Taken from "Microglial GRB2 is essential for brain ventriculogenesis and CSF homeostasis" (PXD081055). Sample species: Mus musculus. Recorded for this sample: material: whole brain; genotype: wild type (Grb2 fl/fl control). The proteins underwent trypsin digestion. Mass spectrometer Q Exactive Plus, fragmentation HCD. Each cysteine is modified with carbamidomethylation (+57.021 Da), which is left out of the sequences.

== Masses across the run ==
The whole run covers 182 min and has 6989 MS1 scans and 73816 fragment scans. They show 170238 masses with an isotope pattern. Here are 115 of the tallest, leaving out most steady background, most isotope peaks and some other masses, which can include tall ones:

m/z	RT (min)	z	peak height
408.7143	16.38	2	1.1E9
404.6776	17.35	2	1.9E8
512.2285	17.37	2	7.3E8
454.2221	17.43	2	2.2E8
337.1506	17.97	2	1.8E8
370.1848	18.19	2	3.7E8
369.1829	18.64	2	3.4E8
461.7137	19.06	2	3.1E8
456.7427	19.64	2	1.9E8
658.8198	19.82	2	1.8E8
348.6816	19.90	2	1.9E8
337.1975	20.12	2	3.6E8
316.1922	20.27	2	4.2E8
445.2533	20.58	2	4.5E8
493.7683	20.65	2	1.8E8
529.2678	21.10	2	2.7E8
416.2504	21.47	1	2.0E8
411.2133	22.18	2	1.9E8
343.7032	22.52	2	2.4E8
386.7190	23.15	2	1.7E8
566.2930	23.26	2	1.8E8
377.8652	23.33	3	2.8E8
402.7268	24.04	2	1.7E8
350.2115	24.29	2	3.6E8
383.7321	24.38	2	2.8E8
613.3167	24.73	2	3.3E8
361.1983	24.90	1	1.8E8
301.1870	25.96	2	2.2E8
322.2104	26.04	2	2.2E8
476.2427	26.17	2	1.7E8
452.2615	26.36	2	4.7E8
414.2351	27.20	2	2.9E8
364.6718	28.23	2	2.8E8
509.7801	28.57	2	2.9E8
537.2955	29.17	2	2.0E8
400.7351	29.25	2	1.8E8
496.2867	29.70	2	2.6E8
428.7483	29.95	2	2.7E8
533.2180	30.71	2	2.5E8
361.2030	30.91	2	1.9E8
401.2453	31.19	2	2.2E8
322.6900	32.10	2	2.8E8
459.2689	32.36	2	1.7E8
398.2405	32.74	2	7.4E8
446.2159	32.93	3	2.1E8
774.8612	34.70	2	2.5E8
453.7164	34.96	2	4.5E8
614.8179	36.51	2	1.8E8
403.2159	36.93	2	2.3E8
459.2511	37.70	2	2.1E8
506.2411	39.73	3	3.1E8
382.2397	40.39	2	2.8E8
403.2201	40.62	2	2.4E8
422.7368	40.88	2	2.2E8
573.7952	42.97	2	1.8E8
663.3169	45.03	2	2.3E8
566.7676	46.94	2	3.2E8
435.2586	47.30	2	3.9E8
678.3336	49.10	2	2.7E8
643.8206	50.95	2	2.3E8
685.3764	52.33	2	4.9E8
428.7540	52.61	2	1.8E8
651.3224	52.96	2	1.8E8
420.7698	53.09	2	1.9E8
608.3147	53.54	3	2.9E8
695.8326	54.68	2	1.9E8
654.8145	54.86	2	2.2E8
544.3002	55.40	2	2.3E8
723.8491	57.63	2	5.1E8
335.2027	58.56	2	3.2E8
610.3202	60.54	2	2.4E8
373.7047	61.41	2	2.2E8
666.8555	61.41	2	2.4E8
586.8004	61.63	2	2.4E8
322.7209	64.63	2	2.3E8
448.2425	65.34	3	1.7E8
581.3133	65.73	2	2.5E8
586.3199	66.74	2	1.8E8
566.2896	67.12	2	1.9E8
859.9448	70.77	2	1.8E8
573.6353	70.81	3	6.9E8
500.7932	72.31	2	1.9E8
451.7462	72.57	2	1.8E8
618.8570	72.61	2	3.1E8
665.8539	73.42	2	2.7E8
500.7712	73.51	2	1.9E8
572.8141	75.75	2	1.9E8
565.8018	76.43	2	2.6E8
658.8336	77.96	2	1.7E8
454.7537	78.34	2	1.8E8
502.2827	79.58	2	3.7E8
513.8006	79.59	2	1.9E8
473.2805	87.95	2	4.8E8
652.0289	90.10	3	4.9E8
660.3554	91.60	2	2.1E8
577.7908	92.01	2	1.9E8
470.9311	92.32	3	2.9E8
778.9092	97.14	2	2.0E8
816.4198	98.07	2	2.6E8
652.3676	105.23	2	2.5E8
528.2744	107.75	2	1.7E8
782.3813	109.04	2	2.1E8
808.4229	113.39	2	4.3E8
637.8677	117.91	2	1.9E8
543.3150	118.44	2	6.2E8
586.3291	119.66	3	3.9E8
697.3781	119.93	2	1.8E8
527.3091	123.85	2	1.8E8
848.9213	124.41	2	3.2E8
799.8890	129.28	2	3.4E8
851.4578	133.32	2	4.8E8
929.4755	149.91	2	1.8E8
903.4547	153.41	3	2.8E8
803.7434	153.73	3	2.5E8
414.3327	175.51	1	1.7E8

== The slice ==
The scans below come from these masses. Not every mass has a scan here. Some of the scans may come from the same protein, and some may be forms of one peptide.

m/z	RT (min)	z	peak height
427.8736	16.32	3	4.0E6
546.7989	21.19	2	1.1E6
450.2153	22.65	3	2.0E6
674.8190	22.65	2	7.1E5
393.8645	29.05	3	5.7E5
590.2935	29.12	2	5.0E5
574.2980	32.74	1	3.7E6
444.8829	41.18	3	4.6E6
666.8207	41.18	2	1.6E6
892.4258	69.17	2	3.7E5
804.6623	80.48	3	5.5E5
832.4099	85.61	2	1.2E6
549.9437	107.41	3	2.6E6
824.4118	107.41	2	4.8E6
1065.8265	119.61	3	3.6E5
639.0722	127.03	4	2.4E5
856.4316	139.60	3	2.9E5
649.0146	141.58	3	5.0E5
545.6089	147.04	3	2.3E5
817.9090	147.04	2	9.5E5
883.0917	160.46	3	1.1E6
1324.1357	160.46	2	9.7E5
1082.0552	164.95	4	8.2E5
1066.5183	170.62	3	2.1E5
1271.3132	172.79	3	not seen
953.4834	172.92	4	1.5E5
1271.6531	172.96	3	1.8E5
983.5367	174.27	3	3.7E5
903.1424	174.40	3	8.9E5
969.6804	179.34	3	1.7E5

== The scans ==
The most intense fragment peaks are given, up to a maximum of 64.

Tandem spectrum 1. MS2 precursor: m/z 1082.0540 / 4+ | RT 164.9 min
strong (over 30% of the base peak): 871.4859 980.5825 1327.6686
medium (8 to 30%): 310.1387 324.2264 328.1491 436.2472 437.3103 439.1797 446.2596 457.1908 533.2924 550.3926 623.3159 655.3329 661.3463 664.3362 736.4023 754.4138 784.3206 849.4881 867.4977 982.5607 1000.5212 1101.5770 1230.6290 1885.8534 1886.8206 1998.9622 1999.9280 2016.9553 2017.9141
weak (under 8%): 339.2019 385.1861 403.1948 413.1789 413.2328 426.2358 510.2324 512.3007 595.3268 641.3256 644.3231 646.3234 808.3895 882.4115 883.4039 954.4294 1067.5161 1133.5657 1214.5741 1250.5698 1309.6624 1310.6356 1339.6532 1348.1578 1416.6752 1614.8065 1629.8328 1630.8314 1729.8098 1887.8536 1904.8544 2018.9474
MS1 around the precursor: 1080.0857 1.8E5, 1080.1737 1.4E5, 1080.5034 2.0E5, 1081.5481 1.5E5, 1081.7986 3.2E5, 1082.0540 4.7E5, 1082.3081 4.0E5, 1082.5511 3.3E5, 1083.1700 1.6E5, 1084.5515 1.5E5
Peptide: EGPFPLILLPQFGGYWIEGTNHEISSLPETEPLQSPTTK isolated at M+2
Assignment confidence: 85%
Protein: Rap1 GTPase-activating protein 1 (Rap1gap, A2ALS5)
Interpreted peaks: 310.1387 (internal-PET-18) | 324.2264 (internal-PLI) | 328.1491 (internal-PET) | 339.2019 (internal-LPQ) | 413.1789 (b4-18) | 426.2358 (internal-PLQS) | 436.2472 (y8(2+)) | 437.3103 (internal-PLIL) | 446.2596 (y4) | 457.1908 (internal-PETE) | 510.2324 (b5-18) | 533.2924 (y5) | 550.3926 (internal-PLILL) | 623.3159 (b6-18) | 641.3256 (b6) | 644.3231 (y6-17) | 655.3329 (y12-18(2+)) | 661.3463 (y6) | 664.3362 (y12(2+)) | 736.4023 (b7-18) | 754.4138 (b7) | 849.4881 (b8-18) | 867.4977 (b8) | 871.4859 (y8) | 980.5825 (b9) | 1000.5212 (y9) | 1101.5770 (y10) | 1133.5657 (y21(2+)) | 1230.6290 (y11) | 1309.6624 (y12-18) | 1310.6356 (y12-17) | 1327.6686 (y12) | 1614.8065 (y15)

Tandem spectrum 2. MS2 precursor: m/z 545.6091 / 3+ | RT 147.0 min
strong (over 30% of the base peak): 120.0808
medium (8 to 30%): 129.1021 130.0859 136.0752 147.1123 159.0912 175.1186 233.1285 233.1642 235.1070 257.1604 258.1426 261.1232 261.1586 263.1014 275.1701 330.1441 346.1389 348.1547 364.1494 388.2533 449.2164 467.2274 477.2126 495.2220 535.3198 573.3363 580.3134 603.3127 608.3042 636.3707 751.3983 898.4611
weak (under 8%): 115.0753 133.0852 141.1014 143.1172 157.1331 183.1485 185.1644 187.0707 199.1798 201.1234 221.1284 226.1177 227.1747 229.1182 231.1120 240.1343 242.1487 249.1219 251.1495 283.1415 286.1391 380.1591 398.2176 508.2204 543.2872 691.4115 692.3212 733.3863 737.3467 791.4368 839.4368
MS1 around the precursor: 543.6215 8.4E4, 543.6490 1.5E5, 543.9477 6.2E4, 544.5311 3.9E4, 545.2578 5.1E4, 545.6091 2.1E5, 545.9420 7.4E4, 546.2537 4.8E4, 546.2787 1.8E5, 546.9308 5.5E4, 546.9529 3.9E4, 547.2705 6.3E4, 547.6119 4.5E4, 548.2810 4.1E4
Peptide: PYSFIEFDTFIQK
Assignment confidence: 99%
Protein: Vesicle-trafficking protein SEC22b (Sec22b, O08547)
Interpreted peaks: 120.0808 (imm. F) | 129.1021 (y1-18) | 130.0859 (y1-17) | 136.0752 (imm. Y) | 147.1123 (y1) | 221.1284 (internal-TF-28) | 231.1120 (internal-TF-18) | 233.1285 (a2) | 233.1642 (internal-FI-28) | 235.1070 (internal-SF) | 242.1487 (internal-IQ) | 249.1219 (internal-TF) | 257.1604 (y2-18) | 258.1426 (y2-17) | 261.1232 (b2) | 261.1586 (internal-FI) | 263.1014 (internal-FD) | 275.1701 (y2) | 330.1441 (b3-18) | 346.1389 (internal-FDT-18) | 348.1547 (b3) | 364.1494 (internal-FDT) | 388.2533 (y3) | 467.2274 (a4) | 477.2126 (b4-18) | 495.2220 (b4) | 535.3198 (y4) | 580.3134 (a5) | 608.3042 (b5) | 636.3707 (y5) | 733.3863 (y6-18) | 737.3467 (b6) | 751.3983 (y6) | 898.4611 (y7)

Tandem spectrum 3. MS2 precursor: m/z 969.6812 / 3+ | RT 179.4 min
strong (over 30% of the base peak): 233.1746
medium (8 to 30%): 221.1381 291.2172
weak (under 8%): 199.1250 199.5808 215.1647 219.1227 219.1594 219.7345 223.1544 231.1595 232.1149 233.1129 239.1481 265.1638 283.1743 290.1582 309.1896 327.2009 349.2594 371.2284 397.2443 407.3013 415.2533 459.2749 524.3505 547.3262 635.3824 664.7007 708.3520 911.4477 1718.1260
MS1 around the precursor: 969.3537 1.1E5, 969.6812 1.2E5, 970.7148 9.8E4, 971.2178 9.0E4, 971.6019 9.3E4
Peptide: unknown

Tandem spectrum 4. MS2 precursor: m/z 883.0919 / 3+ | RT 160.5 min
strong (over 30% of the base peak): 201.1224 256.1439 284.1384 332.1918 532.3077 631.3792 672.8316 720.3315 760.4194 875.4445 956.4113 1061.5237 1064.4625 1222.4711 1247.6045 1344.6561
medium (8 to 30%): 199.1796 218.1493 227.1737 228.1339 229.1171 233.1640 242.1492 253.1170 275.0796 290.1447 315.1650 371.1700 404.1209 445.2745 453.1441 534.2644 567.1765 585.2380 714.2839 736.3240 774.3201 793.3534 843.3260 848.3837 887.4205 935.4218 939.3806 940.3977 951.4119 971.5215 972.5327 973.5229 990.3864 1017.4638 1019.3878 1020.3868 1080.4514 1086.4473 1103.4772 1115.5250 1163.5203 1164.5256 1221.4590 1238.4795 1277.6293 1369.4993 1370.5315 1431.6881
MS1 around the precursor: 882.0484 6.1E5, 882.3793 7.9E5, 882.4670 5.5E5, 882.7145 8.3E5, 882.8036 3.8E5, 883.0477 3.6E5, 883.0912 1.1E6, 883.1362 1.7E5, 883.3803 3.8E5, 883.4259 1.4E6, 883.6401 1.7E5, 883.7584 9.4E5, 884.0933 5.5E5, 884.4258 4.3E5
Peptide: ILNCEYYFISPWWDEVSLNAK
Assignment confidence: 99%
Protein: Calcium/calmodulin-dependent protein kinase type IV (Camk4, P08414)
Interpreted peaks: 199.1796 (a2) | 201.1224 (y2-17) | 218.1493 (y2) | 227.1737 (b2) | 228.1339 (internal-LN) | 229.1171 (internal-EV) | 256.1439 (internal-PW-28) | 275.0796 (internal-NC) | 284.1384 (internal-PW) | 315.1650 (y3-17) | 332.1918 (y3) | 371.1700 (internal-SPW) | 404.1209 (internal-NCE) | 445.2745 (y4) | 453.1441 (internal-CEY) | 532.3077 (y5) | 631.3792 (y6) | 672.8316 (y11(2+)) | 714.2839 (internal-PWWDE) | 760.4194 (y7) | 793.3534 (b6) | 875.4445 (y8) | 939.3806 (b7-17) | 956.4113 (b7) | 1061.5237 (y9) | 1103.4772 (b8) | 1247.6045 (y10) | 1344.6561 (y11) | 1431.6881 (y12)

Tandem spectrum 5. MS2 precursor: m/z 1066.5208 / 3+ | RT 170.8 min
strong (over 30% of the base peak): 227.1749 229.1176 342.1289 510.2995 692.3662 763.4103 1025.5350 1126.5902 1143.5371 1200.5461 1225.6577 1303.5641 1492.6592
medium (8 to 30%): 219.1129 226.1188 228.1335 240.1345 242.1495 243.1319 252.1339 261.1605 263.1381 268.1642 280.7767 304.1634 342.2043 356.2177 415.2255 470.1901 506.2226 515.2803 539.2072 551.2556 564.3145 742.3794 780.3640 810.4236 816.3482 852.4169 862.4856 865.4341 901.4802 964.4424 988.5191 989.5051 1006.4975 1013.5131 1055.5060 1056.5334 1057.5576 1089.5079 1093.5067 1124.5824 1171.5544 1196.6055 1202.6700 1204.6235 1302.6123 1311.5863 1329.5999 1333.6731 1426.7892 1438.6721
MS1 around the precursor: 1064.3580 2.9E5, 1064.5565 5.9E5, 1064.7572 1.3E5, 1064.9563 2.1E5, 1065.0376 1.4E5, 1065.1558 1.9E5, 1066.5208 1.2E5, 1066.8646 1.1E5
Peptide: LLEPEDIM[Oxidation]VDMPDEQSIVTYVAQFLER isolated at M+1
Assignment confidence: 98%
Protein: Calmin (Clmn, Q8C5W0)
Interpreted peaks: 227.1749 (b2) | 304.1634 (y2) | 342.1289 (internal-PED) | 356.2177 (b3) | 470.1901 (internal-PDEQ) | 564.3145 (y4) | 692.3662 (y5) | 763.4103 (y6) | 810.4236 (b7) | 862.4856 (y7) | 1013.5131 (y17(2+)) | 1025.5350 (y8) | 1056.5334 (b9) | 1126.5902 (y9) | 1171.5544 (b10) | 1225.6577 (y10) | 1302.6123 (b11)

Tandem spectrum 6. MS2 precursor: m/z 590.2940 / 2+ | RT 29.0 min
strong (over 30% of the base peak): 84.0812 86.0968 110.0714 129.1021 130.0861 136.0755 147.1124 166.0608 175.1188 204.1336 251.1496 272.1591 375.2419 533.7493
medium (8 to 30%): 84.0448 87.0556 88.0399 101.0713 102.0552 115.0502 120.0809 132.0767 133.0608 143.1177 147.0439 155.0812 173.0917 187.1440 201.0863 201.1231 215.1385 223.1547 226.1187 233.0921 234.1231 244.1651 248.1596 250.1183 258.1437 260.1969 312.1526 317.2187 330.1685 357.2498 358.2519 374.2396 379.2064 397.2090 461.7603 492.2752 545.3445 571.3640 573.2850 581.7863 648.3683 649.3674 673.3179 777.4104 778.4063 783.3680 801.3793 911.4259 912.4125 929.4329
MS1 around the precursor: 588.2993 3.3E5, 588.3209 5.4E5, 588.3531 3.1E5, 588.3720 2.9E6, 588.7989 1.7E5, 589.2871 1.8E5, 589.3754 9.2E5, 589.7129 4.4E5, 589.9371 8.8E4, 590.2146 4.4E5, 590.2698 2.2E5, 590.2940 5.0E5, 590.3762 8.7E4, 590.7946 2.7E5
Peptide: LHQQFESYK
Assignment confidence: 99%
Protein: Regulating synaptic membrane exocytosis protein 1 (Rims1, Q99NE5)
Interpreted peaks: 84.0448 (imm. E-18) | 84.0812 (imm. K-17) | 86.0968 (imm. L/I) | 101.0713 (imm. Q) | 102.0552 (imm. E) | 110.0714 (imm. H) | 120.0809 (imm. F) | 129.1021 (y1-18) | 130.0861 (y1-17) | 136.0755 (imm. Y) | 147.1124 (y1) | 223.1547 (a2) | 251.1496 (b2) | 379.2064 (b3) | 397.2090 (y3) | 533.7493 (y8(2+)) | 673.3179 (y5) | 801.3793 (y6) | 911.4259 (y7-18) | 912.4125 (y7-17) | 929.4329 (y7)

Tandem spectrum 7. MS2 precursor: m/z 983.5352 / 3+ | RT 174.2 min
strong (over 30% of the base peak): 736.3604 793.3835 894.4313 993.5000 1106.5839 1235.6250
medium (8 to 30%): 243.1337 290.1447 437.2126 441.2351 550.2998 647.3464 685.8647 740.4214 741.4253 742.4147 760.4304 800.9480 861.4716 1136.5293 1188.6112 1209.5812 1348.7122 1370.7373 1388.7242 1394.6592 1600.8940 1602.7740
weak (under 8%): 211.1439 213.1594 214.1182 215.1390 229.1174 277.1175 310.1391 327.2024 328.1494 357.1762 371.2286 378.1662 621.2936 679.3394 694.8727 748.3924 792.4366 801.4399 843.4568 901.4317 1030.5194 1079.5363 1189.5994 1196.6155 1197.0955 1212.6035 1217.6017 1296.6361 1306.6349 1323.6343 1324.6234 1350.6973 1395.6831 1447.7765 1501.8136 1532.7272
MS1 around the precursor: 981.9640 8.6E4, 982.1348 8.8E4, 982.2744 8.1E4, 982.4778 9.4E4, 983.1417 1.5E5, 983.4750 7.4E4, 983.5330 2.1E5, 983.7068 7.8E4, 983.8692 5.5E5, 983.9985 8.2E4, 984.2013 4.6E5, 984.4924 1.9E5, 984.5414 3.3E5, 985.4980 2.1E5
Peptide: LKEIFETPTEISLVLELVTGGELFDR
Assignment confidence: 98%
Protein: Calcium/calmodulin-dependent protein kinase type IV (Camk4, P08414)
Interpreted peaks: 213.1594 (internal-LV) | 215.1390 (internal-EI-28) | 243.1337 (internal-EI) | 277.1175 (internal-FE) | 290.1447 (y2) | 310.1391 (internal-ETP-18) | 328.1494 (internal-ETP) | 357.1762 (internal-GGEL) | 371.2286 (b3) | 378.1662 (internal-FET) | 437.2126 (y3) | 441.2351 (internal-PTEI) | 550.2998 (y4) | 679.3394 (y5) | 685.8647 (b12-18(2+)) | 694.8727 (b12(2+)) | 736.3604 (y6) | 742.4147 (b6-18) | 760.4304 (b6) | 792.4366 (b14-17(2+)) | 793.3835 (y7) | 800.9480 (b14(2+)) | 843.4568 (b7-18) | 861.4716 (b7) | 894.4313 (y8) | 993.5000 (y9) | 1106.5839 (y10) | 1188.6112 (b10) | 1217.6017 (y11-18) | 1235.6250 (y11) | 1348.7122 (y12) | 1388.7242 (b12) | 1447.7765 (y13) | 1501.8136 (b13) | 1600.8940 (b14)

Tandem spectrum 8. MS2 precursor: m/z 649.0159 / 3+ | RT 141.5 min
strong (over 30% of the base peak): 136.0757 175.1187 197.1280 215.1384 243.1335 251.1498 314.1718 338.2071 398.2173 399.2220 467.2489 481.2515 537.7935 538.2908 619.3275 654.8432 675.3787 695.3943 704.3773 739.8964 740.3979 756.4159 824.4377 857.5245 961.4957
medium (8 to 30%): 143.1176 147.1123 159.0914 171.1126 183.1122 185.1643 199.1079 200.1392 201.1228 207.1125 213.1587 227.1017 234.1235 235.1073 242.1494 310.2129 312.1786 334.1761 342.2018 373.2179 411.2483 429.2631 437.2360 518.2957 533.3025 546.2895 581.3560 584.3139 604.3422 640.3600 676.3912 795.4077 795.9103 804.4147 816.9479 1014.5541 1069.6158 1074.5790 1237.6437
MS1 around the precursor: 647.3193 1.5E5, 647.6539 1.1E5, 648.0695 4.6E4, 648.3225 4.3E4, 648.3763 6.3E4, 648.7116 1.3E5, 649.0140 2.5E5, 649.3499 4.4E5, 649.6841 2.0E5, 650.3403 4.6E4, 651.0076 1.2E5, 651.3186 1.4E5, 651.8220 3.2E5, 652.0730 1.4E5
Peptide: [Gln->pyro-Glu]-QILEAVAYLHENGIVHR
Assignment confidence: 99%
Protein: Calcium/calmodulin-dependent protein kinase type IV (Camk4, P08414)
Interpreted peaks: 136.0757 (imm. Y) | 143.1176 (internal-AV-28) | 171.1126 (internal-AV) | 175.1187 (y1) | 185.1643 (internal-IV-28) | 197.1280 (a2) | 207.1125 (b2-18) | 213.1587 (internal-IV) | 215.1384 (internal-LE-28) | 235.1073 (internal-AY) | 242.1494 (internal-AVA) | 243.1335 (internal-LE) | 251.1498 (internal-LH) | 310.2129 (a3) | 312.1786 (y2) | 314.1718 (internal-LEA) | 334.1761 (internal-VAY) | 338.2071 (b3) | 411.2483 (y3) | 467.2489 (b4) | 481.2515 (y8(2+)) | 537.7935 (y9(2+)) | 538.2908 (b5) | 581.3560 (y5) | 619.3275 (y10(2+)) | 654.8432 (y11(2+)) | 695.3943 (y6) | 704.3773 (y12(2+)) | 739.8964 (y13(2+)) | 740.3979 (y13(2+)+i) | 795.4077 (y14-18(2+)) | 795.9103 (y14-17(2+)) | 804.4147 (y14(2+)) | 824.4377 (y7) | 961.4957 (y8) | 1074.5790 (y9) | 1237.6437 (y10)

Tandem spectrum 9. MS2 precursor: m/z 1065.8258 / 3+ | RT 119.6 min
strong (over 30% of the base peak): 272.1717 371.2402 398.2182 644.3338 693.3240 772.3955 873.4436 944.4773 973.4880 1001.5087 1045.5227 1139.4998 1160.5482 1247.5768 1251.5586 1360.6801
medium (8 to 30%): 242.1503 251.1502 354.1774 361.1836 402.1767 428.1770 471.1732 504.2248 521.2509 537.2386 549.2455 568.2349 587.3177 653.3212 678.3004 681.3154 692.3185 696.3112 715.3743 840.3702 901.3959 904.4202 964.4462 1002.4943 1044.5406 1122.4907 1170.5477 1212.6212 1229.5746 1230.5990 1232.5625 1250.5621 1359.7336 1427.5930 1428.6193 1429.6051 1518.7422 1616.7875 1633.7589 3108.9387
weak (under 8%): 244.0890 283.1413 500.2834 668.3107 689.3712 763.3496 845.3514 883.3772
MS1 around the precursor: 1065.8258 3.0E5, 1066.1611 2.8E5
Peptide: SGAWFFGSGPQQPSQDGTLSDTATGAGSEVPR
Assignment confidence: 99%
Protein: Regulating synaptic membrane exocytosis protein 1 (Rims1, Q99NE5)
Interpreted peaks: 272.1717 (y2) | 283.1413 (internal-GPQ) | 354.1774 (internal-PQQ) | 371.2402 (y3) | 402.1767 (b4) | 428.1770 (internal-PSQD) | 500.2834 (y4) | 521.2509 (a5) | 549.2455 (b5) | 587.3177 (y5) | 644.3338 (y6) | 678.3004 (b6-18) | 696.3112 (b6) | 715.3743 (y7) | 772.3955 (y8) | 840.3702 (b8) | 873.4436 (y9) | 944.4773 (y10) | 964.4462 (y20-18(2+)) | 1045.5227 (y11) | 1122.4907 (b11) | 1160.5482 (y12) | 1229.5746 (y13-18) | 1232.5625 (b12-18) | 1247.5768 (y13) | 1250.5621 (b12) | 1251.5586 (b12+i) | 1360.6801 (y14) | 1518.7422 (y16) | 1633.7589 (y17)

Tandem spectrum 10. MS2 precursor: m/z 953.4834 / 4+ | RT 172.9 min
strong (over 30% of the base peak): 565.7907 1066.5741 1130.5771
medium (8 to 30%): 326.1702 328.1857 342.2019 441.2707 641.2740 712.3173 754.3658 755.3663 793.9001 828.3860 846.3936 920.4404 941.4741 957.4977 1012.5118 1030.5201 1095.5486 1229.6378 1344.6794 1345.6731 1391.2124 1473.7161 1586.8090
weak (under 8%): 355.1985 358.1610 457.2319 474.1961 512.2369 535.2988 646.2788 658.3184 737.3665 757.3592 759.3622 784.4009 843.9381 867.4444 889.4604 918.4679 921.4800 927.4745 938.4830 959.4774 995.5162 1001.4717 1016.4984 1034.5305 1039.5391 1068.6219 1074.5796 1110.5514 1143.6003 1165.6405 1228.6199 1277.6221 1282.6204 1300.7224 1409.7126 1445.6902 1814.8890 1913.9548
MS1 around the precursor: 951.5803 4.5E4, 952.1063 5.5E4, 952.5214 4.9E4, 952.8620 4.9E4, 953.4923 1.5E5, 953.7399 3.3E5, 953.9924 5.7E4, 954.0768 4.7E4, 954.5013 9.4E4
Peptide: TVTAWDTAIAPLDGEELIVEVLEDVPLTM[Oxidation]HNFVR isolated at M+1
Assignment confidence: 90%
Protein: Serine/threonine-protein kinase A-Raf (Araf, P04627)
Interpreted peaks: 326.1702 (internal-PLD) | 328.1857 (internal-VEV) | 342.2019 (internal-IVE) | 355.1985 (b4-18) | 358.1610 (internal-LED) | 441.2707 (internal-IVEV) | 457.2319 (internal-VLED) | 474.1961 (internal-TAWD) | 512.2369 (internal-PLDGE) | 535.2988 (y4) | 565.7907 (y9(2+)) | 641.2740 (internal-PLDGEE) | 737.3665 (y12(2+)) | 757.3592 (b7-18) | 793.9001 (y13(2+)) | 828.3860 (b8-18) | 846.3936 (b8) | 920.4404 (y7) | 927.4745 (y24(3+)) | 941.4741 (b9-18) | 957.4977 (y16(2+)) | 959.4774 (b9) | 1012.5118 (y27(3+)) | 1016.4984 (y8-17) | 1030.5201 (b10) | 1066.5741 (y9-64) | 1130.5771 (y9) | 1165.6405 (y10-64) | 1229.6378 (y10) | 1344.6794 (y11) | 1345.6731 (y11+i) | 1409.7126 (y12-64) | 1473.7161 (y12) | 1586.8090 (y13) | 1814.8890 (y15) | 1913.9548 (y16)

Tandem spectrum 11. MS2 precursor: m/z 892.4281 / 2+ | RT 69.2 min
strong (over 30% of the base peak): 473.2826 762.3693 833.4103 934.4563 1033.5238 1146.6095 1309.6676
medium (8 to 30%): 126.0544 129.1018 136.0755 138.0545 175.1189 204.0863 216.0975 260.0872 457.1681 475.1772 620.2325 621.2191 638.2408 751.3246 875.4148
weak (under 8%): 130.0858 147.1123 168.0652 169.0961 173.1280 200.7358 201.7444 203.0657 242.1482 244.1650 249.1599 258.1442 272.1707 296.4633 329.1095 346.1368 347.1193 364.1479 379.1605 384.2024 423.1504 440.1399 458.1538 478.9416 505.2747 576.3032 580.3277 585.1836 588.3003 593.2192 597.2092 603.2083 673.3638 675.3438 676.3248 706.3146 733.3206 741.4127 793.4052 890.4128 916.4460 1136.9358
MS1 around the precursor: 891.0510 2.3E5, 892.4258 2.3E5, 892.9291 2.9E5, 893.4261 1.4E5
Peptide: SGDSQYIVTASSDNLAR
Assignment confidence: 99%
Protein: Target of rapamycin complex subunit LST8 (Mlst8, Q9DCJ1)
Interpreted peaks: 136.0755 (imm. Y) | 175.1189 (y1) | 203.0657 (internal-DS) | 216.0975 (internal-SQ) | 260.0872 (b3) | 329.1095 (b4-18) | 347.1193 (b4) | 379.1605 (internal-SQY) | 457.1681 (b5-18) | 458.1538 (b5-17) | 473.2826 (y4) | 475.1772 (b5) | 620.2325 (b6-18) | 621.2191 (b6-17) | 638.2408 (b6) | 675.3438 (y6) | 733.3206 (b7-18) | 751.3246 (b7) | 762.3693 (y7) | 833.4103 (y8) | 916.4460 (y9-18) | 934.4563 (y9) | 1033.5238 (y10) | 1146.6095 (y11) | 1309.6676 (y12)

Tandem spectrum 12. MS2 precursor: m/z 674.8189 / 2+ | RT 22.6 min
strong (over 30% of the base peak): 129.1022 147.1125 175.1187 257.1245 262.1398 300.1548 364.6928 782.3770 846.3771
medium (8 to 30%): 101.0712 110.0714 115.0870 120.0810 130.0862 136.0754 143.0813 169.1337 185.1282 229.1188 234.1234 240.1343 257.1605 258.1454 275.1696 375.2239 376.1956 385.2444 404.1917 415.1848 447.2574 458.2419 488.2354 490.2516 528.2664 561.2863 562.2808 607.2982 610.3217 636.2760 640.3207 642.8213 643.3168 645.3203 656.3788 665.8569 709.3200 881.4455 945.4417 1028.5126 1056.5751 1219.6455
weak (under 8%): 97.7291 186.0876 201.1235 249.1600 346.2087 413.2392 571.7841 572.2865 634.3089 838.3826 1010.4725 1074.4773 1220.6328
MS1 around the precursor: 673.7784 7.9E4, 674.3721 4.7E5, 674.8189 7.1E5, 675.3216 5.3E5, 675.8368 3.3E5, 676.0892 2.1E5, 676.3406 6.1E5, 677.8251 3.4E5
Peptide: AANFVHM[Oxidation]DTAQK
Assignment confidence: 99%
Protein: Calcium/calmodulin-dependent protein kinase type IV (Camk4, P08414)
Interpreted peaks: 101.0712 (imm. Q) | 110.0714 (imm. H) | 115.0870 (a2) | 120.0810 (imm. F) | 129.1022 (y1-18) | 130.0862 (y1-17) | 143.0813 (b2) | 147.1125 (y1) | 257.1245 (b3) | 257.1605 (y2-18) | 258.1454 (y2-17) | 275.1696 (y2) | 346.2087 (y3) | 376.1956 (a4) | 404.1917 (b4) | 415.1848 (y7-17(2+)) | 447.2574 (y4) | 562.2808 (y5) | 640.3207 (b6) | 642.8213 (prec-64(2+)) | 643.3168 (prec-64(2+)+i) | 645.3203 (y6-64) | 709.3200 (y6) | 782.3770 (y7-64) | 838.3826 (b8-64) | 846.3771 (y7) | 881.4455 (y8-64) | 945.4417 (y8) | 1010.4725 (b10-64) | 1028.5126 (y9-64) | 1074.4773 (b10)

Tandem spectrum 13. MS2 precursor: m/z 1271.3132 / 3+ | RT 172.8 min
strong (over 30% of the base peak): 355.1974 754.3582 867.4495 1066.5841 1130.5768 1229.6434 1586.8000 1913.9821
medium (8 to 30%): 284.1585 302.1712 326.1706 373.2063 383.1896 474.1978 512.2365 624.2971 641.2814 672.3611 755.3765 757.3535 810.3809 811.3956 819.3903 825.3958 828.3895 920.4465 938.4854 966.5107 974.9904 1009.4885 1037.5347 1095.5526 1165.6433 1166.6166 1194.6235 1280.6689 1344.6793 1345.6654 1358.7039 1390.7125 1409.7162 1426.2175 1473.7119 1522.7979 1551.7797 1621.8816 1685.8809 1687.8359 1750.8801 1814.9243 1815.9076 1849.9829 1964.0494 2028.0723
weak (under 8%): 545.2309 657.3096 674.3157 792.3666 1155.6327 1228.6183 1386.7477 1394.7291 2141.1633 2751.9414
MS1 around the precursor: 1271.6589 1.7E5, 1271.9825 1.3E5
Peptide: TVTAWDTAIAPLDGEELIVEVLEDVPLTM[Oxidation]HNFVR isolated at M+2
Assignment confidence: 90%
Protein: Serine/threonine-protein kinase A-Raf (Araf, P04627)
Interpreted peaks: 284.1585 (b3-18) | 302.1712 (b3) | 326.1706 (internal-PLD) | 355.1974 (b4-18) | 373.2063 (b4) | 383.1896 (internal-PLDG) | 474.1978 (internal-TAWD) | 512.2365 (internal-PLDGE) | 641.2814 (internal-PLDGEE) | 672.3611 (y5) | 674.3157 (b6) | 757.3535 (b7-18) | 819.3903 (y6) | 828.3895 (b8-18) | 920.4465 (y7) | 1066.5841 (y9-64) | 1130.5768 (y9) | 1165.6433 (y10-64) | 1229.6434 (y10) | 1280.6689 (y11-64) | 1344.6793 (y11) | 1390.7125 (y24(2+)) | 1409.7162 (y12-64) | 1426.2175 (y25(2+)) | 1473.7119 (y12) | 1522.7979 (y13-64) | 1586.8000 (y13) | 1685.8809 (y14) | 1814.9243 (y15) | 1849.9829 (y16-64) | 1913.9821 (y16)

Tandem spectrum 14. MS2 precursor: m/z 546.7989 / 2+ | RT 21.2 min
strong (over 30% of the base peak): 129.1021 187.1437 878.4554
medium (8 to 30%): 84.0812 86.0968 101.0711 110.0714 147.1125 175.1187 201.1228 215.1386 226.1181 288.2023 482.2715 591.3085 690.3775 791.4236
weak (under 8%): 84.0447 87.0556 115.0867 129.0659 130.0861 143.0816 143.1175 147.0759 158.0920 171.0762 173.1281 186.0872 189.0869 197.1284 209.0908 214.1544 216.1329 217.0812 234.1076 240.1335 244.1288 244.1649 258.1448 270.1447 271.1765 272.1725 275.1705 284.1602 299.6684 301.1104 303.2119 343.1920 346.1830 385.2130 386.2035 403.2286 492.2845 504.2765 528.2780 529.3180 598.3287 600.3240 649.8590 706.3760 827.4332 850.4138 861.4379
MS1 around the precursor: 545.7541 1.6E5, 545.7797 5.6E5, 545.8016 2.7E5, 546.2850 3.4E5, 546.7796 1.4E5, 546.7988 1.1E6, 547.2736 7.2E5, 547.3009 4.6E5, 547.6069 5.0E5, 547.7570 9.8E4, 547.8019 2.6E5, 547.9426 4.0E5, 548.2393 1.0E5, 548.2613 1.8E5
Peptide: TLSTVSTQQK
Assignment confidence: 99%
Protein: Golgin subfamily A member 2 (Golga2, Q921M4)
Interpreted peaks: 84.0447 (imm. Q-17) | 84.0812 (imm. K-17) | 86.0968 (imm. L/I) | 101.0711 (imm. Q) | 129.1021 (y1-18) | 130.0861 (y1-17) | 147.1125 (y1) | 171.0762 (internal-ST-18) | 173.1281 (internal-LS-28) | 187.1437 (a2) | 189.0869 (internal-ST) | 197.1284 (b2-18) | 201.1228 (internal-LS) | 215.1386 (b2) | 258.1448 (y2-17) | 275.1705 (y2) | 284.1602 (b3-18) | 386.2035 (y3-17) | 403.2286 (y3) | 504.2765 (y4) | 591.3085 (y5) | 791.4236 (y7) | 878.4554 (y8)

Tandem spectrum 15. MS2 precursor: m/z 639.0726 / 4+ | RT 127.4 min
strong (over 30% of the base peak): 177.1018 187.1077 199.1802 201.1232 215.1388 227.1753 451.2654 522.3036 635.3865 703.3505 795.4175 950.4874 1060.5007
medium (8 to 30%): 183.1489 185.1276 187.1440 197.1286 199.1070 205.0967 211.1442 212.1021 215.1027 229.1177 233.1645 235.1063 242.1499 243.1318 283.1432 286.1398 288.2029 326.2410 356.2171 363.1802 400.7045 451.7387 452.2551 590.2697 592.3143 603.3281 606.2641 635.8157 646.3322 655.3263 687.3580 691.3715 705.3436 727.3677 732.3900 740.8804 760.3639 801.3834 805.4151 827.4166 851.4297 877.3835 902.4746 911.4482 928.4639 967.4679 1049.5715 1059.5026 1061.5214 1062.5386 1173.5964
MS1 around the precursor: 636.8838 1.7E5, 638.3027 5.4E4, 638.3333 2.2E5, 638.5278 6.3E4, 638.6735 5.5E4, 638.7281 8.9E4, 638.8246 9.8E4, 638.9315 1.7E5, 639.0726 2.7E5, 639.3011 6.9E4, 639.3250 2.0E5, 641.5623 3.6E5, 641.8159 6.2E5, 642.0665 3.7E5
Peptide: THHDVIPISCLTEFPNVVQM[Oxidation]AK isolated at M+1
Assignment confidence: 90%
Protein: Rap1 GTPase-activating protein 1 (Rap1gap, A2ALS5)
Interpreted peaks: 201.1232 (y2-17) | 400.7045 (b7(2+)) | 451.7387 (y8(2+)) | 590.2697 (b5) | 592.3143 (y5) | 687.3580 (b18(3+)) | 691.3715 (y6) | 703.3505 (b6) | 805.4151 (y7) | 851.4297 (prec(3+)) | 902.4746 (y8)

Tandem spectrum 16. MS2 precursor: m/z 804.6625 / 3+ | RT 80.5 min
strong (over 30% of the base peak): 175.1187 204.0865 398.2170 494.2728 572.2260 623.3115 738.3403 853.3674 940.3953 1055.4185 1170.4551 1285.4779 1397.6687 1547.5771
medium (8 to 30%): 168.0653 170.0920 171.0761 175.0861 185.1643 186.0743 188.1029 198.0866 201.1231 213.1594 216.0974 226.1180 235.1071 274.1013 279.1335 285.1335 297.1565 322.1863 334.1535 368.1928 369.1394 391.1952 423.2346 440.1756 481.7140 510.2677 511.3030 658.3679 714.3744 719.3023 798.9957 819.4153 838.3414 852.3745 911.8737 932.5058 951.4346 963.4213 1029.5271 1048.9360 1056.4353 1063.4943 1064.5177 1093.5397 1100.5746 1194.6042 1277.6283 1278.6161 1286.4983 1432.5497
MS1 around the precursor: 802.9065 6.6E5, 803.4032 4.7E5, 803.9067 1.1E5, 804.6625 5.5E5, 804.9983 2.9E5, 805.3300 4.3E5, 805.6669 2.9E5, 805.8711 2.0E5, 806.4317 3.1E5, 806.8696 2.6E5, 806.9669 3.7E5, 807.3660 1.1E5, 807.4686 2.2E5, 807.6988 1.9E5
Peptide: QSTSADFKDFDDDSDDEATFR
Assignment confidence: 99%
Protein: Poly(A) binding protein, cytoplasmic 1-like 2A (Pabpc1l2a, A0ABA7IW68)
Interpreted peaks: 175.1187 (y1) | 188.1029 (a2) | 198.0866 (b2-18) | 216.0974 (b2) | 274.1013 (internal-SAD) | 322.1863 (y2) | 391.1952 (internal-DFK) | 423.2346 (y3) | 481.7140 (b9-18(2+)) | 494.2728 (y4) | 572.2260 (b6-18) | 623.3115 (y5) | 719.3023 (b7-18) | 738.3403 (y6) | 838.3414 (y14(2+)) | 853.3674 (y7) | 911.8737 (y15(2+)) | 940.3953 (y8) | 1055.4185 (y9) | 1170.4551 (y10) | 1285.4779 (y11) | 1432.5497 (y12) | 1547.5771 (y13)

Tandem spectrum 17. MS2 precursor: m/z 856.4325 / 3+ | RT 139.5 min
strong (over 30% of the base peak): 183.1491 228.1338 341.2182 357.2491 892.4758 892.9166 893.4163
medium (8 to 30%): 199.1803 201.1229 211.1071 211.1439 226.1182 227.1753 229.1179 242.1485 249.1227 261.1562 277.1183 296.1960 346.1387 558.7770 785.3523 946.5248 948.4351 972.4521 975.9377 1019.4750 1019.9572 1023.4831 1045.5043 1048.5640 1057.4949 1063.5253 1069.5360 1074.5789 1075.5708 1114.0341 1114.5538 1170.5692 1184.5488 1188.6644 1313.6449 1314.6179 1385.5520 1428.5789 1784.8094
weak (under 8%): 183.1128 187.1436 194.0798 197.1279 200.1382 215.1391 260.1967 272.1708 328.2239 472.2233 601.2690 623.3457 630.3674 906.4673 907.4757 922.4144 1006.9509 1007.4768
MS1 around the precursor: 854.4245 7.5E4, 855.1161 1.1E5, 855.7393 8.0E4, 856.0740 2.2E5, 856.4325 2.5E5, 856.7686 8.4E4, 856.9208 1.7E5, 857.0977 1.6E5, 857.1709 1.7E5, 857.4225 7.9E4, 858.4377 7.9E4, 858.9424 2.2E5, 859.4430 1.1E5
Peptide: VQLLTVEPMDKEDYFECIPLK
Assignment confidence: 99%
Protein: Calmin (Clmn, Q8C5W0)
Interpreted peaks: 200.1382 (a2) | 211.1071 (b2-17) | 228.1338 (b2) | 260.1967 (y2) | 328.2239 (internal-LLT) | 341.2182 (b3) | 357.2491 (y3) | 472.2233 (internal-PMDK) | 630.3674 (y5) | 892.9166 (y14(2+)) | 893.4163 (y14(2+)+i) | 906.4673 (y7) | 907.4757 (y7+i) | 948.4351 (y15-18(2+)) | 1006.9509 (y16(2+)) | 1057.4949 (y17(2+)) | 1069.5360 (y8) | 1114.0341 (y18(2+)) | 1170.5692 (y19(2+)) | 1184.5488 (y9) | 1784.8094 (y14)

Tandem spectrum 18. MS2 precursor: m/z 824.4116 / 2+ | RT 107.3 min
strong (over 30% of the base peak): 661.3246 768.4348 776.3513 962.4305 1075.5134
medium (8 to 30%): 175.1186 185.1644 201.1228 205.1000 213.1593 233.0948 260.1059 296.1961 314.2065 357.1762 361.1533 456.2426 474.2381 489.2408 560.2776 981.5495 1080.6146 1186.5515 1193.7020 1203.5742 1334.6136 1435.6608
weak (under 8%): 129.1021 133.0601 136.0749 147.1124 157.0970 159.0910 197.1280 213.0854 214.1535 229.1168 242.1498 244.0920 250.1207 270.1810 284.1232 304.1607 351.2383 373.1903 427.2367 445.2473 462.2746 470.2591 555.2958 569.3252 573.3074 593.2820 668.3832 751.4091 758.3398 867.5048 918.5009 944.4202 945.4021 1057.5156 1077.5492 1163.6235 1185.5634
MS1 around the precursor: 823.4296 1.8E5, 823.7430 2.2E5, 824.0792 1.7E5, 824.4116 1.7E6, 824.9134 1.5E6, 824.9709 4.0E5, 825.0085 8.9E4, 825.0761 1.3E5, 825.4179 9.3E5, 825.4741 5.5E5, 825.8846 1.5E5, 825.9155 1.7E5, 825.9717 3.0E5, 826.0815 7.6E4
Peptide: LVTMQIWDTAGQER
Assignment confidence: 99%
Protein: Ras-related protein Rab-7a (Rab7a, P51150)
Interpreted peaks: 159.0910 (imm. W) | 175.1186 (y1) | 185.1644 (a2) | 201.1228 (internal-VT) | 205.1000 (internal-TM-28) | 213.1593 (b2) | 214.1535 (internal-QI-28) | 233.0948 (internal-TM) | 242.1498 (internal-QI) | 260.1059 (internal-MQ) | 296.1961 (b3-18) | 304.1607 (y2) | 314.2065 (b3) | 361.1533 (internal-TMQ) | 373.1903 (internal-MQI) | 427.2367 (b4-18) | 445.2473 (b4) | 474.2381 (internal-TMQI) | 489.2408 (y4) | 555.2958 (b5-18) | 560.2776 (y5) | 573.3074 (b5) | 593.2820 (y10-18(2+)) | 661.3246 (y6) | 668.3832 (b6-18) | 758.3398 (y7-18) | 776.3513 (y7) | 944.4202 (y8-18) | 945.4021 (y8-17) | 962.4305 (y8) | 1075.5134 (y9) | 1185.5634 (y10-18) | 1186.5515 (y10-17) | 1203.5742 (y10) | 1334.6136 (y11) | 1435.6608 (y12)
Probably mixed in: DIQVIVNVPPTVQAR (2+, m/z 824.97): 229.1168 (b2) | 357.1762 (b3) | 456.2426 (b4) | 569.3252 (b5) | 768.4348 (y7) | 867.5048 (y8) | 981.5495 (y9) | 1080.6146 (y10) | 1193.7020 (y11)

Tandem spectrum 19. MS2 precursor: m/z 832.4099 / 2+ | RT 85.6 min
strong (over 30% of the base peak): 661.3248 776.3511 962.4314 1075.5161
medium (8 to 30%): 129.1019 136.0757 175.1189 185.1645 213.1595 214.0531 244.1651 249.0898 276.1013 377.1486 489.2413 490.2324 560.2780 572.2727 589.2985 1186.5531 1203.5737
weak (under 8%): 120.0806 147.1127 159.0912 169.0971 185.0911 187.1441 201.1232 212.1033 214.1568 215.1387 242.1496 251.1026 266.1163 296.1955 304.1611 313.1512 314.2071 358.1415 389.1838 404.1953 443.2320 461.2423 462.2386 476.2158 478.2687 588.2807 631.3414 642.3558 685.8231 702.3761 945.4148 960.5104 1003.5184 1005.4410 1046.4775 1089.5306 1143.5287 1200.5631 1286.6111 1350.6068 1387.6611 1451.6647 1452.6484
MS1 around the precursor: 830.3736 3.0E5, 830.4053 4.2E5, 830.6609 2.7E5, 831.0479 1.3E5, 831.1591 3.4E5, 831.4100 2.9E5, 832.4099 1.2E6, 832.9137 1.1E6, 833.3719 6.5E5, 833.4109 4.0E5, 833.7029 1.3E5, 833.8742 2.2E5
Compared with scan 18, the neutral mass is about 16.00 Da heavier. The peaks in common include scan 18's y2, y4, y5, y6, y7, y8, y9 and y10. Shifted by that mass: scan 18's b4 to 461.2423, b5 to 589.2985, y11 to 1350.6068, y12 to 1451.6647.
Peptide: LVTM[Oxidation]QIWDTAGQER
Assignment confidence: 99%
Protein: Ras-related protein Rab-7a (Rab7a, P51150)
Interpreted peaks: 159.0912 (imm. W) | 175.1189 (y1) | 185.1645 (a2) | 201.1232 (internal-VT) | 213.1595 (b2) | 214.1568 (internal-QI-28) | 242.1496 (internal-QI) | 249.0898 (internal-TM[Oxidation]) | 276.1013 (internal-M[Oxidation]Q) | 296.1955 (b3-18) | 304.1611 (y2) | 314.2071 (b3) | 377.1486 (internal-TM[Oxidation]Q) | 389.1838 (internal-M[Oxidation]QI) | 443.2320 (b4-18) | 461.2423 (b4) | 476.2158 (internal-VTM[Oxidation]Q) | 489.2413 (y4) | 490.2324 (internal-TM[Oxidation]QI) | 560.2780 (y5) | 572.2727 (b5-17) | 589.2985 (b5) | 661.3248 (y6) | 776.3511 (y7) | 962.4314 (y8) | 1075.5161 (y9) | 1186.5531 (y10-17) | 1203.5737 (y10) | 1286.6111 (y11-64) | 1350.6068 (y11) | 1387.6611 (y12-64) | 1451.6647 (y12)

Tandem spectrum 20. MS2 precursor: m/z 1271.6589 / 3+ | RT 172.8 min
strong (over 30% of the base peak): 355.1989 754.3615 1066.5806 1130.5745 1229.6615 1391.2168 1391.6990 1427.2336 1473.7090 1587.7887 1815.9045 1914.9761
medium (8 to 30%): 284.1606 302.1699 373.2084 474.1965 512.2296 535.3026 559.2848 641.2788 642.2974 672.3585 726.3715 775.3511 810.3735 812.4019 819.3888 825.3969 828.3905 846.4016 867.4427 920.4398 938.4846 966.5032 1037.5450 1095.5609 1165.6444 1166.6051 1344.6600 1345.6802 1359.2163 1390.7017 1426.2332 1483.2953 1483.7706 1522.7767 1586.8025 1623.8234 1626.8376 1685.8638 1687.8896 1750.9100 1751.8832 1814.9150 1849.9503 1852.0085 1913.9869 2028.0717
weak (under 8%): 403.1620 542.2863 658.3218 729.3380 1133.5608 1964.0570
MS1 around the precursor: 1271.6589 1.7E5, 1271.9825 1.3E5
Peptide: TVTAWDTAIAPLDGEELIVEVLEDVPLTM[Oxidation]HNFVR isolated at M+3
Assignment confidence: 99%
Protein: Serine/threonine-protein kinase A-Raf (Araf, P04627)
Interpreted peaks: 284.1606 (b3-18) | 302.1699 (b3) | 355.1989 (b4-18) | 373.2084 (b4) | 403.1620 (internal-WDT) | 474.1965 (internal-TAWD) | 535.3026 (y4) | 559.2848 (b5) | 641.2788 (internal-PLDGEE) | 672.3585 (y5) | 775.3511 (b7) | 819.3888 (y6) | 828.3905 (b8-18) | 846.4016 (b8) | 920.4398 (y7) | 1066.5806 (y9-64) | 1130.5745 (y9) | 1165.6444 (y10-64) | 1229.6615 (y10) | 1344.6600 (y11) | 1390.7017 (y24(2+)) | 1426.2332 (y25(2+)) | 1473.7090 (y12) | 1586.8025 (y13) | 1685.8638 (y14) | 1750.9100 (y15-64) | 1814.9150 (y15) | 1815.9045 (y15+i) | 1913.9869 (y16) | 1914.9761 (y16+i)

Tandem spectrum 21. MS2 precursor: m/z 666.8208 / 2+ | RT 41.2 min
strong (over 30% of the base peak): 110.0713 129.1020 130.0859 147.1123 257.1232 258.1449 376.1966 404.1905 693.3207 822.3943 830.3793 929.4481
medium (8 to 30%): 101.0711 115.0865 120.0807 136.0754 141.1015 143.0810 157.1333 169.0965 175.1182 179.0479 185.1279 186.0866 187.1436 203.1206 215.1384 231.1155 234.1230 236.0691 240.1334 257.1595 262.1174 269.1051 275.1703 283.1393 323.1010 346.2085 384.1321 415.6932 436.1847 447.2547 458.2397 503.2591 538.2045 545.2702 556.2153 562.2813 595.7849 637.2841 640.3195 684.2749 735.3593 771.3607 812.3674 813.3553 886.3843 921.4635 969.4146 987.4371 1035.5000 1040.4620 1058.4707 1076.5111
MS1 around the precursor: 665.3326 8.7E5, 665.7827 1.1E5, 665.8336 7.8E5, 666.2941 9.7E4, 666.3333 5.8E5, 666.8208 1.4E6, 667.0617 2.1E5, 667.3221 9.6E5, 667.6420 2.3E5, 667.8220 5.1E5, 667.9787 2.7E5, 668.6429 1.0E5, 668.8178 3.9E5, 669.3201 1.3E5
Relative to scan 12, this peptide measures about 16.00 Da lighter. Recurring here: that scan's b3, b4, b6, y1, y2, y3, y4 and y5. Moved by the same mass: that scan's b10 to 1058.4707, y6 to 693.3207, y7 to 830.3793, y8 to 929.4481.
Peptide: AANFVHMDTAQK
Assignment confidence: 99%
Protein: Calcium/calmodulin-dependent protein kinase type IV (Camk4, P08414)
Interpreted peaks: 101.0711 (imm. Q) | 110.0713 (imm. H) | 115.0865 (a2) | 120.0807 (imm. F) | 129.1020 (y1-18) | 130.0859 (y1-17) | 143.0810 (b2) | 147.1123 (y1) | 186.0866 (internal-AN) | 234.1230 (internal-NF-28) | 257.1232 (b3) | 257.1595 (y2-18) | 258.1449 (y2-17) | 262.1174 (internal-NF) | 269.1051 (internal-HM) | 275.1703 (y2) | 346.2085 (y3) | 376.1966 (a4) | 384.1321 (internal-HMD) | 404.1905 (b4) | 415.6932 (y7(2+)) | 447.2547 (y4) | 503.2591 (b5) | 562.2813 (y5) | 595.7849 (y10(2+)) | 640.3195 (b6) | 693.3207 (y6) | 771.3607 (b7) | 812.3674 (y7-18) | 813.3553 (y7-17) | 830.3793 (y7) | 886.3843 (b8) | 929.4481 (y8) | 969.4146 (b9-18) | 987.4371 (b9) | 1040.4620 (b10-18) | 1058.4707 (b10) | 1076.5111 (y9)

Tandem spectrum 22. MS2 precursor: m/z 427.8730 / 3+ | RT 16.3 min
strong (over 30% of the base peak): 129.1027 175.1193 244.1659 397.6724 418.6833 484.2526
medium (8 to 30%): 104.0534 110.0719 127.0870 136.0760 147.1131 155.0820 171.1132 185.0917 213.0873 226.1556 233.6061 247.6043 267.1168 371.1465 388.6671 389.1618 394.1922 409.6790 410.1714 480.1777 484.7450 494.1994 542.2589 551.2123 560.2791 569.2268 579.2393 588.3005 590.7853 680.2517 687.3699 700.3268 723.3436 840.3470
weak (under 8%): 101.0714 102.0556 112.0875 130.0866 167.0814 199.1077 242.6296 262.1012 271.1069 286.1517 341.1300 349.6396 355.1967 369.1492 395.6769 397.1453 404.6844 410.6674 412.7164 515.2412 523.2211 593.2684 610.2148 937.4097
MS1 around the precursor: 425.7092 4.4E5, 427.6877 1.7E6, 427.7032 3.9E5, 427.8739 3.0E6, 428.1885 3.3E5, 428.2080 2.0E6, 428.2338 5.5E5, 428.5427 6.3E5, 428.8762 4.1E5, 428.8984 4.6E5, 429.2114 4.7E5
Peptide: TPDSGHVSQEPK
Assignment confidence: 99%
Protein: Rap1 GTPase-activating protein 1 (Rap1gap, A2ALS5)
Interpreted peaks: 101.0714 (imm. Q) | 102.0556 (imm. E) | 110.0719 (imm. H) | 129.1027 (y1-18) | 130.0866 (y1-17) | 147.1131 (y1) | 171.1132 (a2) | 199.1077 (b2) | 226.1556 (y2-18) | 244.1659 (y2) | 355.1967 (y3-18) | 394.1922 (y11(3+)) | 397.1453 (internal-DSGH) | 412.7164 (y7(2+)) | 484.7450 (y9(2+)) | 494.1994 (internal-PDSGH) | 542.2589 (y10(2+)) | 588.3005 (y5) | 590.7853 (y11(2+)) | 593.2684 (internal-PDSGHV) | 687.3699 (y6)

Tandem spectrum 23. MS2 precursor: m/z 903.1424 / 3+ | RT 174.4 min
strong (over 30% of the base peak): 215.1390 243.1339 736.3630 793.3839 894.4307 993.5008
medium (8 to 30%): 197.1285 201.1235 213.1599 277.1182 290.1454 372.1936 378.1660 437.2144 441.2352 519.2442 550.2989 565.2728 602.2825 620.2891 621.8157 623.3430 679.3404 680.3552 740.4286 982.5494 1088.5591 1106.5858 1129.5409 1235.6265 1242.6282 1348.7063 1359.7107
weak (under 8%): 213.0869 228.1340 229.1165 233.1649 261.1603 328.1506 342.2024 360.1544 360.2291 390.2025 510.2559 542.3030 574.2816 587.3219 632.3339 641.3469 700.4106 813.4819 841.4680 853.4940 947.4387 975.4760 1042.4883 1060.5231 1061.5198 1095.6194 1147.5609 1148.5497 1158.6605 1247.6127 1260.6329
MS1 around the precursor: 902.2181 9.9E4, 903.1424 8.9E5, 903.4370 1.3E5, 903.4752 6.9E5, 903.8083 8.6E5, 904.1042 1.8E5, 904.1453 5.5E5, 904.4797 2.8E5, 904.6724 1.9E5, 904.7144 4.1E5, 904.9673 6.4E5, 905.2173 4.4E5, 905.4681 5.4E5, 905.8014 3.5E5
Relative to scan 7, the neutral mass is about 241.18 Da lighter. Recurring here: scan 7's y5, y6, y7, y8, y9, y10, y11 and y12. Moved by the same mass: that scan's b6 to 519.2442 (b4 here), b7 to 620.2891 (b5 here), b10 to 947.4387 (b8 here), b12 to 1147.5609 (b10 here), b13 to 1260.6329 (b11 here).
Peptide: EIFETPTEISLVLELVTGGELFDR
Assignment confidence: 99%
Protein: Calcium/calmodulin-dependent protein kinase type IV (Camk4, P08414)
Interpreted peaks: 201.1235 (internal-IS) | 213.1599 (internal-LV) | 215.1390 (a2) | 233.1649 (internal-IF-28) | 243.1339 (b2) | 261.1603 (internal-IF) | 277.1182 (internal-FE) | 290.1454 (y2) | 328.1506 (internal-ETP) | 342.2024 (internal-VLE) | 360.1544 (internal-FET-18) | 372.1936 (b3-18) | 378.1660 (internal-FET) | 390.2025 (b3) | 437.2144 (y3) | 441.2352 (internal-PTEI) | 519.2442 (b4) | 550.2989 (y4) | 602.2825 (b5-18) | 620.2891 (b5) | 641.3469 (internal-PTEISL) | 679.3404 (y5) | 736.3630 (y6) | 793.3839 (y7) | 894.4307 (y8) | 947.4387 (b8) | 993.5008 (y9) | 1060.5231 (b9) | 1061.5198 (b9+i) | 1106.5858 (y10) | 1129.5409 (b10-18) | 1147.5609 (b10) | 1235.6265 (y11) | 1242.6282 (b11-18) | 1260.6329 (b11) | 1348.7063 (y12) | 1359.7107 (b12)

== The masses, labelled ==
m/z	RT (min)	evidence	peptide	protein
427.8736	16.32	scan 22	TPDSGHVSQEPK	Rap1gap
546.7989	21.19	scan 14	TLSTVSTQQK	Golga2
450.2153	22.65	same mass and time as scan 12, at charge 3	AANFVHM[Oxidation]DTAQK	Camk4
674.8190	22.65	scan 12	AANFVHM[Oxidation]DTAQK	Camk4
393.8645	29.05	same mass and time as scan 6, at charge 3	LHQQFESYK	Rims1
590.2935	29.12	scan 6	LHQQFESYK	Rims1
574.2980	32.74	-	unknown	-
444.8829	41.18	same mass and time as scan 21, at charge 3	AANFVHMDTAQK	Camk4
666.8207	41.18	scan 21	AANFVHMDTAQK	Camk4
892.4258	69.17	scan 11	SGDSQYIVTASSDNLAR	Mlst8
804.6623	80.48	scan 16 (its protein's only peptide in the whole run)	QSTSADFKDFDDDSDDEATFR	Pabpc1l2a (rests on one peptide)
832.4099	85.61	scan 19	LVTM[Oxidation]QIWDTAGQER	Rab7a
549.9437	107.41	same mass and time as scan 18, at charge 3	LVTMQIWDTAGQER	Rab7a
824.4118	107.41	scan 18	LVTMQIWDTAGQER	Rab7a
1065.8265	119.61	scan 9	SGAWFFGSGPQQPSQDGTLSDTATGAGSEVPR	Rims1
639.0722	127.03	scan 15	THHDVIPISCLTEFPNVVQM[Oxidation]AK isolated at M+1	Rap1gap
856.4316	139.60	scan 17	VQLLTVEPMDKEDYFECIPLK	Clmn
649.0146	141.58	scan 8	[Gln->pyro-Glu]-QILEAVAYLHENGIVHR	Camk4
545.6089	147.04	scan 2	PYSFIEFDTFIQK	Sec22b
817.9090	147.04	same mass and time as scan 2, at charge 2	PYSFIEFDTFIQK	Sec22b
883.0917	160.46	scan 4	ILNCEYYFISPWWDEVSLNAK	Camk4
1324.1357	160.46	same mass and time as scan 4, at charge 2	ILNCEYYFISPWWDEVSLNAK	Camk4
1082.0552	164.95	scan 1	EGPFPLILLPQFGGYWIEGTNHEISSLPETEPLQSPTTK isolated at M+2	Rap1gap
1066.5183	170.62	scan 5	LLEPEDIM[Oxidation]VDMPDEQSIVTYVAQFLER isolated at M+1	Clmn
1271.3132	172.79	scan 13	TVTAWDTAIAPLDGEELIVEVLEDVPLTM[Oxidation]HNFVR isolated at M+2	Araf
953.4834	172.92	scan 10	TVTAWDTAIAPLDGEELIVEVLEDVPLTM[Oxidation]HNFVR isolated at M+1	Araf
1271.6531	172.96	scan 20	TVTAWDTAIAPLDGEELIVEVLEDVPLTM[Oxidation]HNFVR isolated at M+3	Araf
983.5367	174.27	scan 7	LKEIFETPTEISLVLELVTGGELFDR	Camk4
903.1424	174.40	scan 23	EIFETPTEISLVLELVTGGELFDR	Camk4
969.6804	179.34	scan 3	unknown	-

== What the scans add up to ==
- Scans 1, 15 and 22: 3 peptides of Rap1 GTPase-activating protein 1 (Rap1gap, A2ALS5). These scans cover residues 40-78, 137-158 and 522-533 of its 663 residues.
- Scans 4, 7, 8, 12, 21 and 23: 5 peptides of Calcium/calmodulin-dependent protein kinase type IV (Camk4, P08414). These scans cover residues 100-125, 143-159, 250-270 and 300-311 of its 469 residues.
- Scans 5 and 17: 2 peptides of Calmin (Clmn, Q8C5W0). These scans cover residues 263-289 and 552-572 of its 1052 residues.
- Scans 6 and 9: 2 peptides of Regulating synaptic membrane exocytosis protein 1 (Rims1, Q99NE5). These scans cover residues 107-115 and 198-229 of its 1463 residues.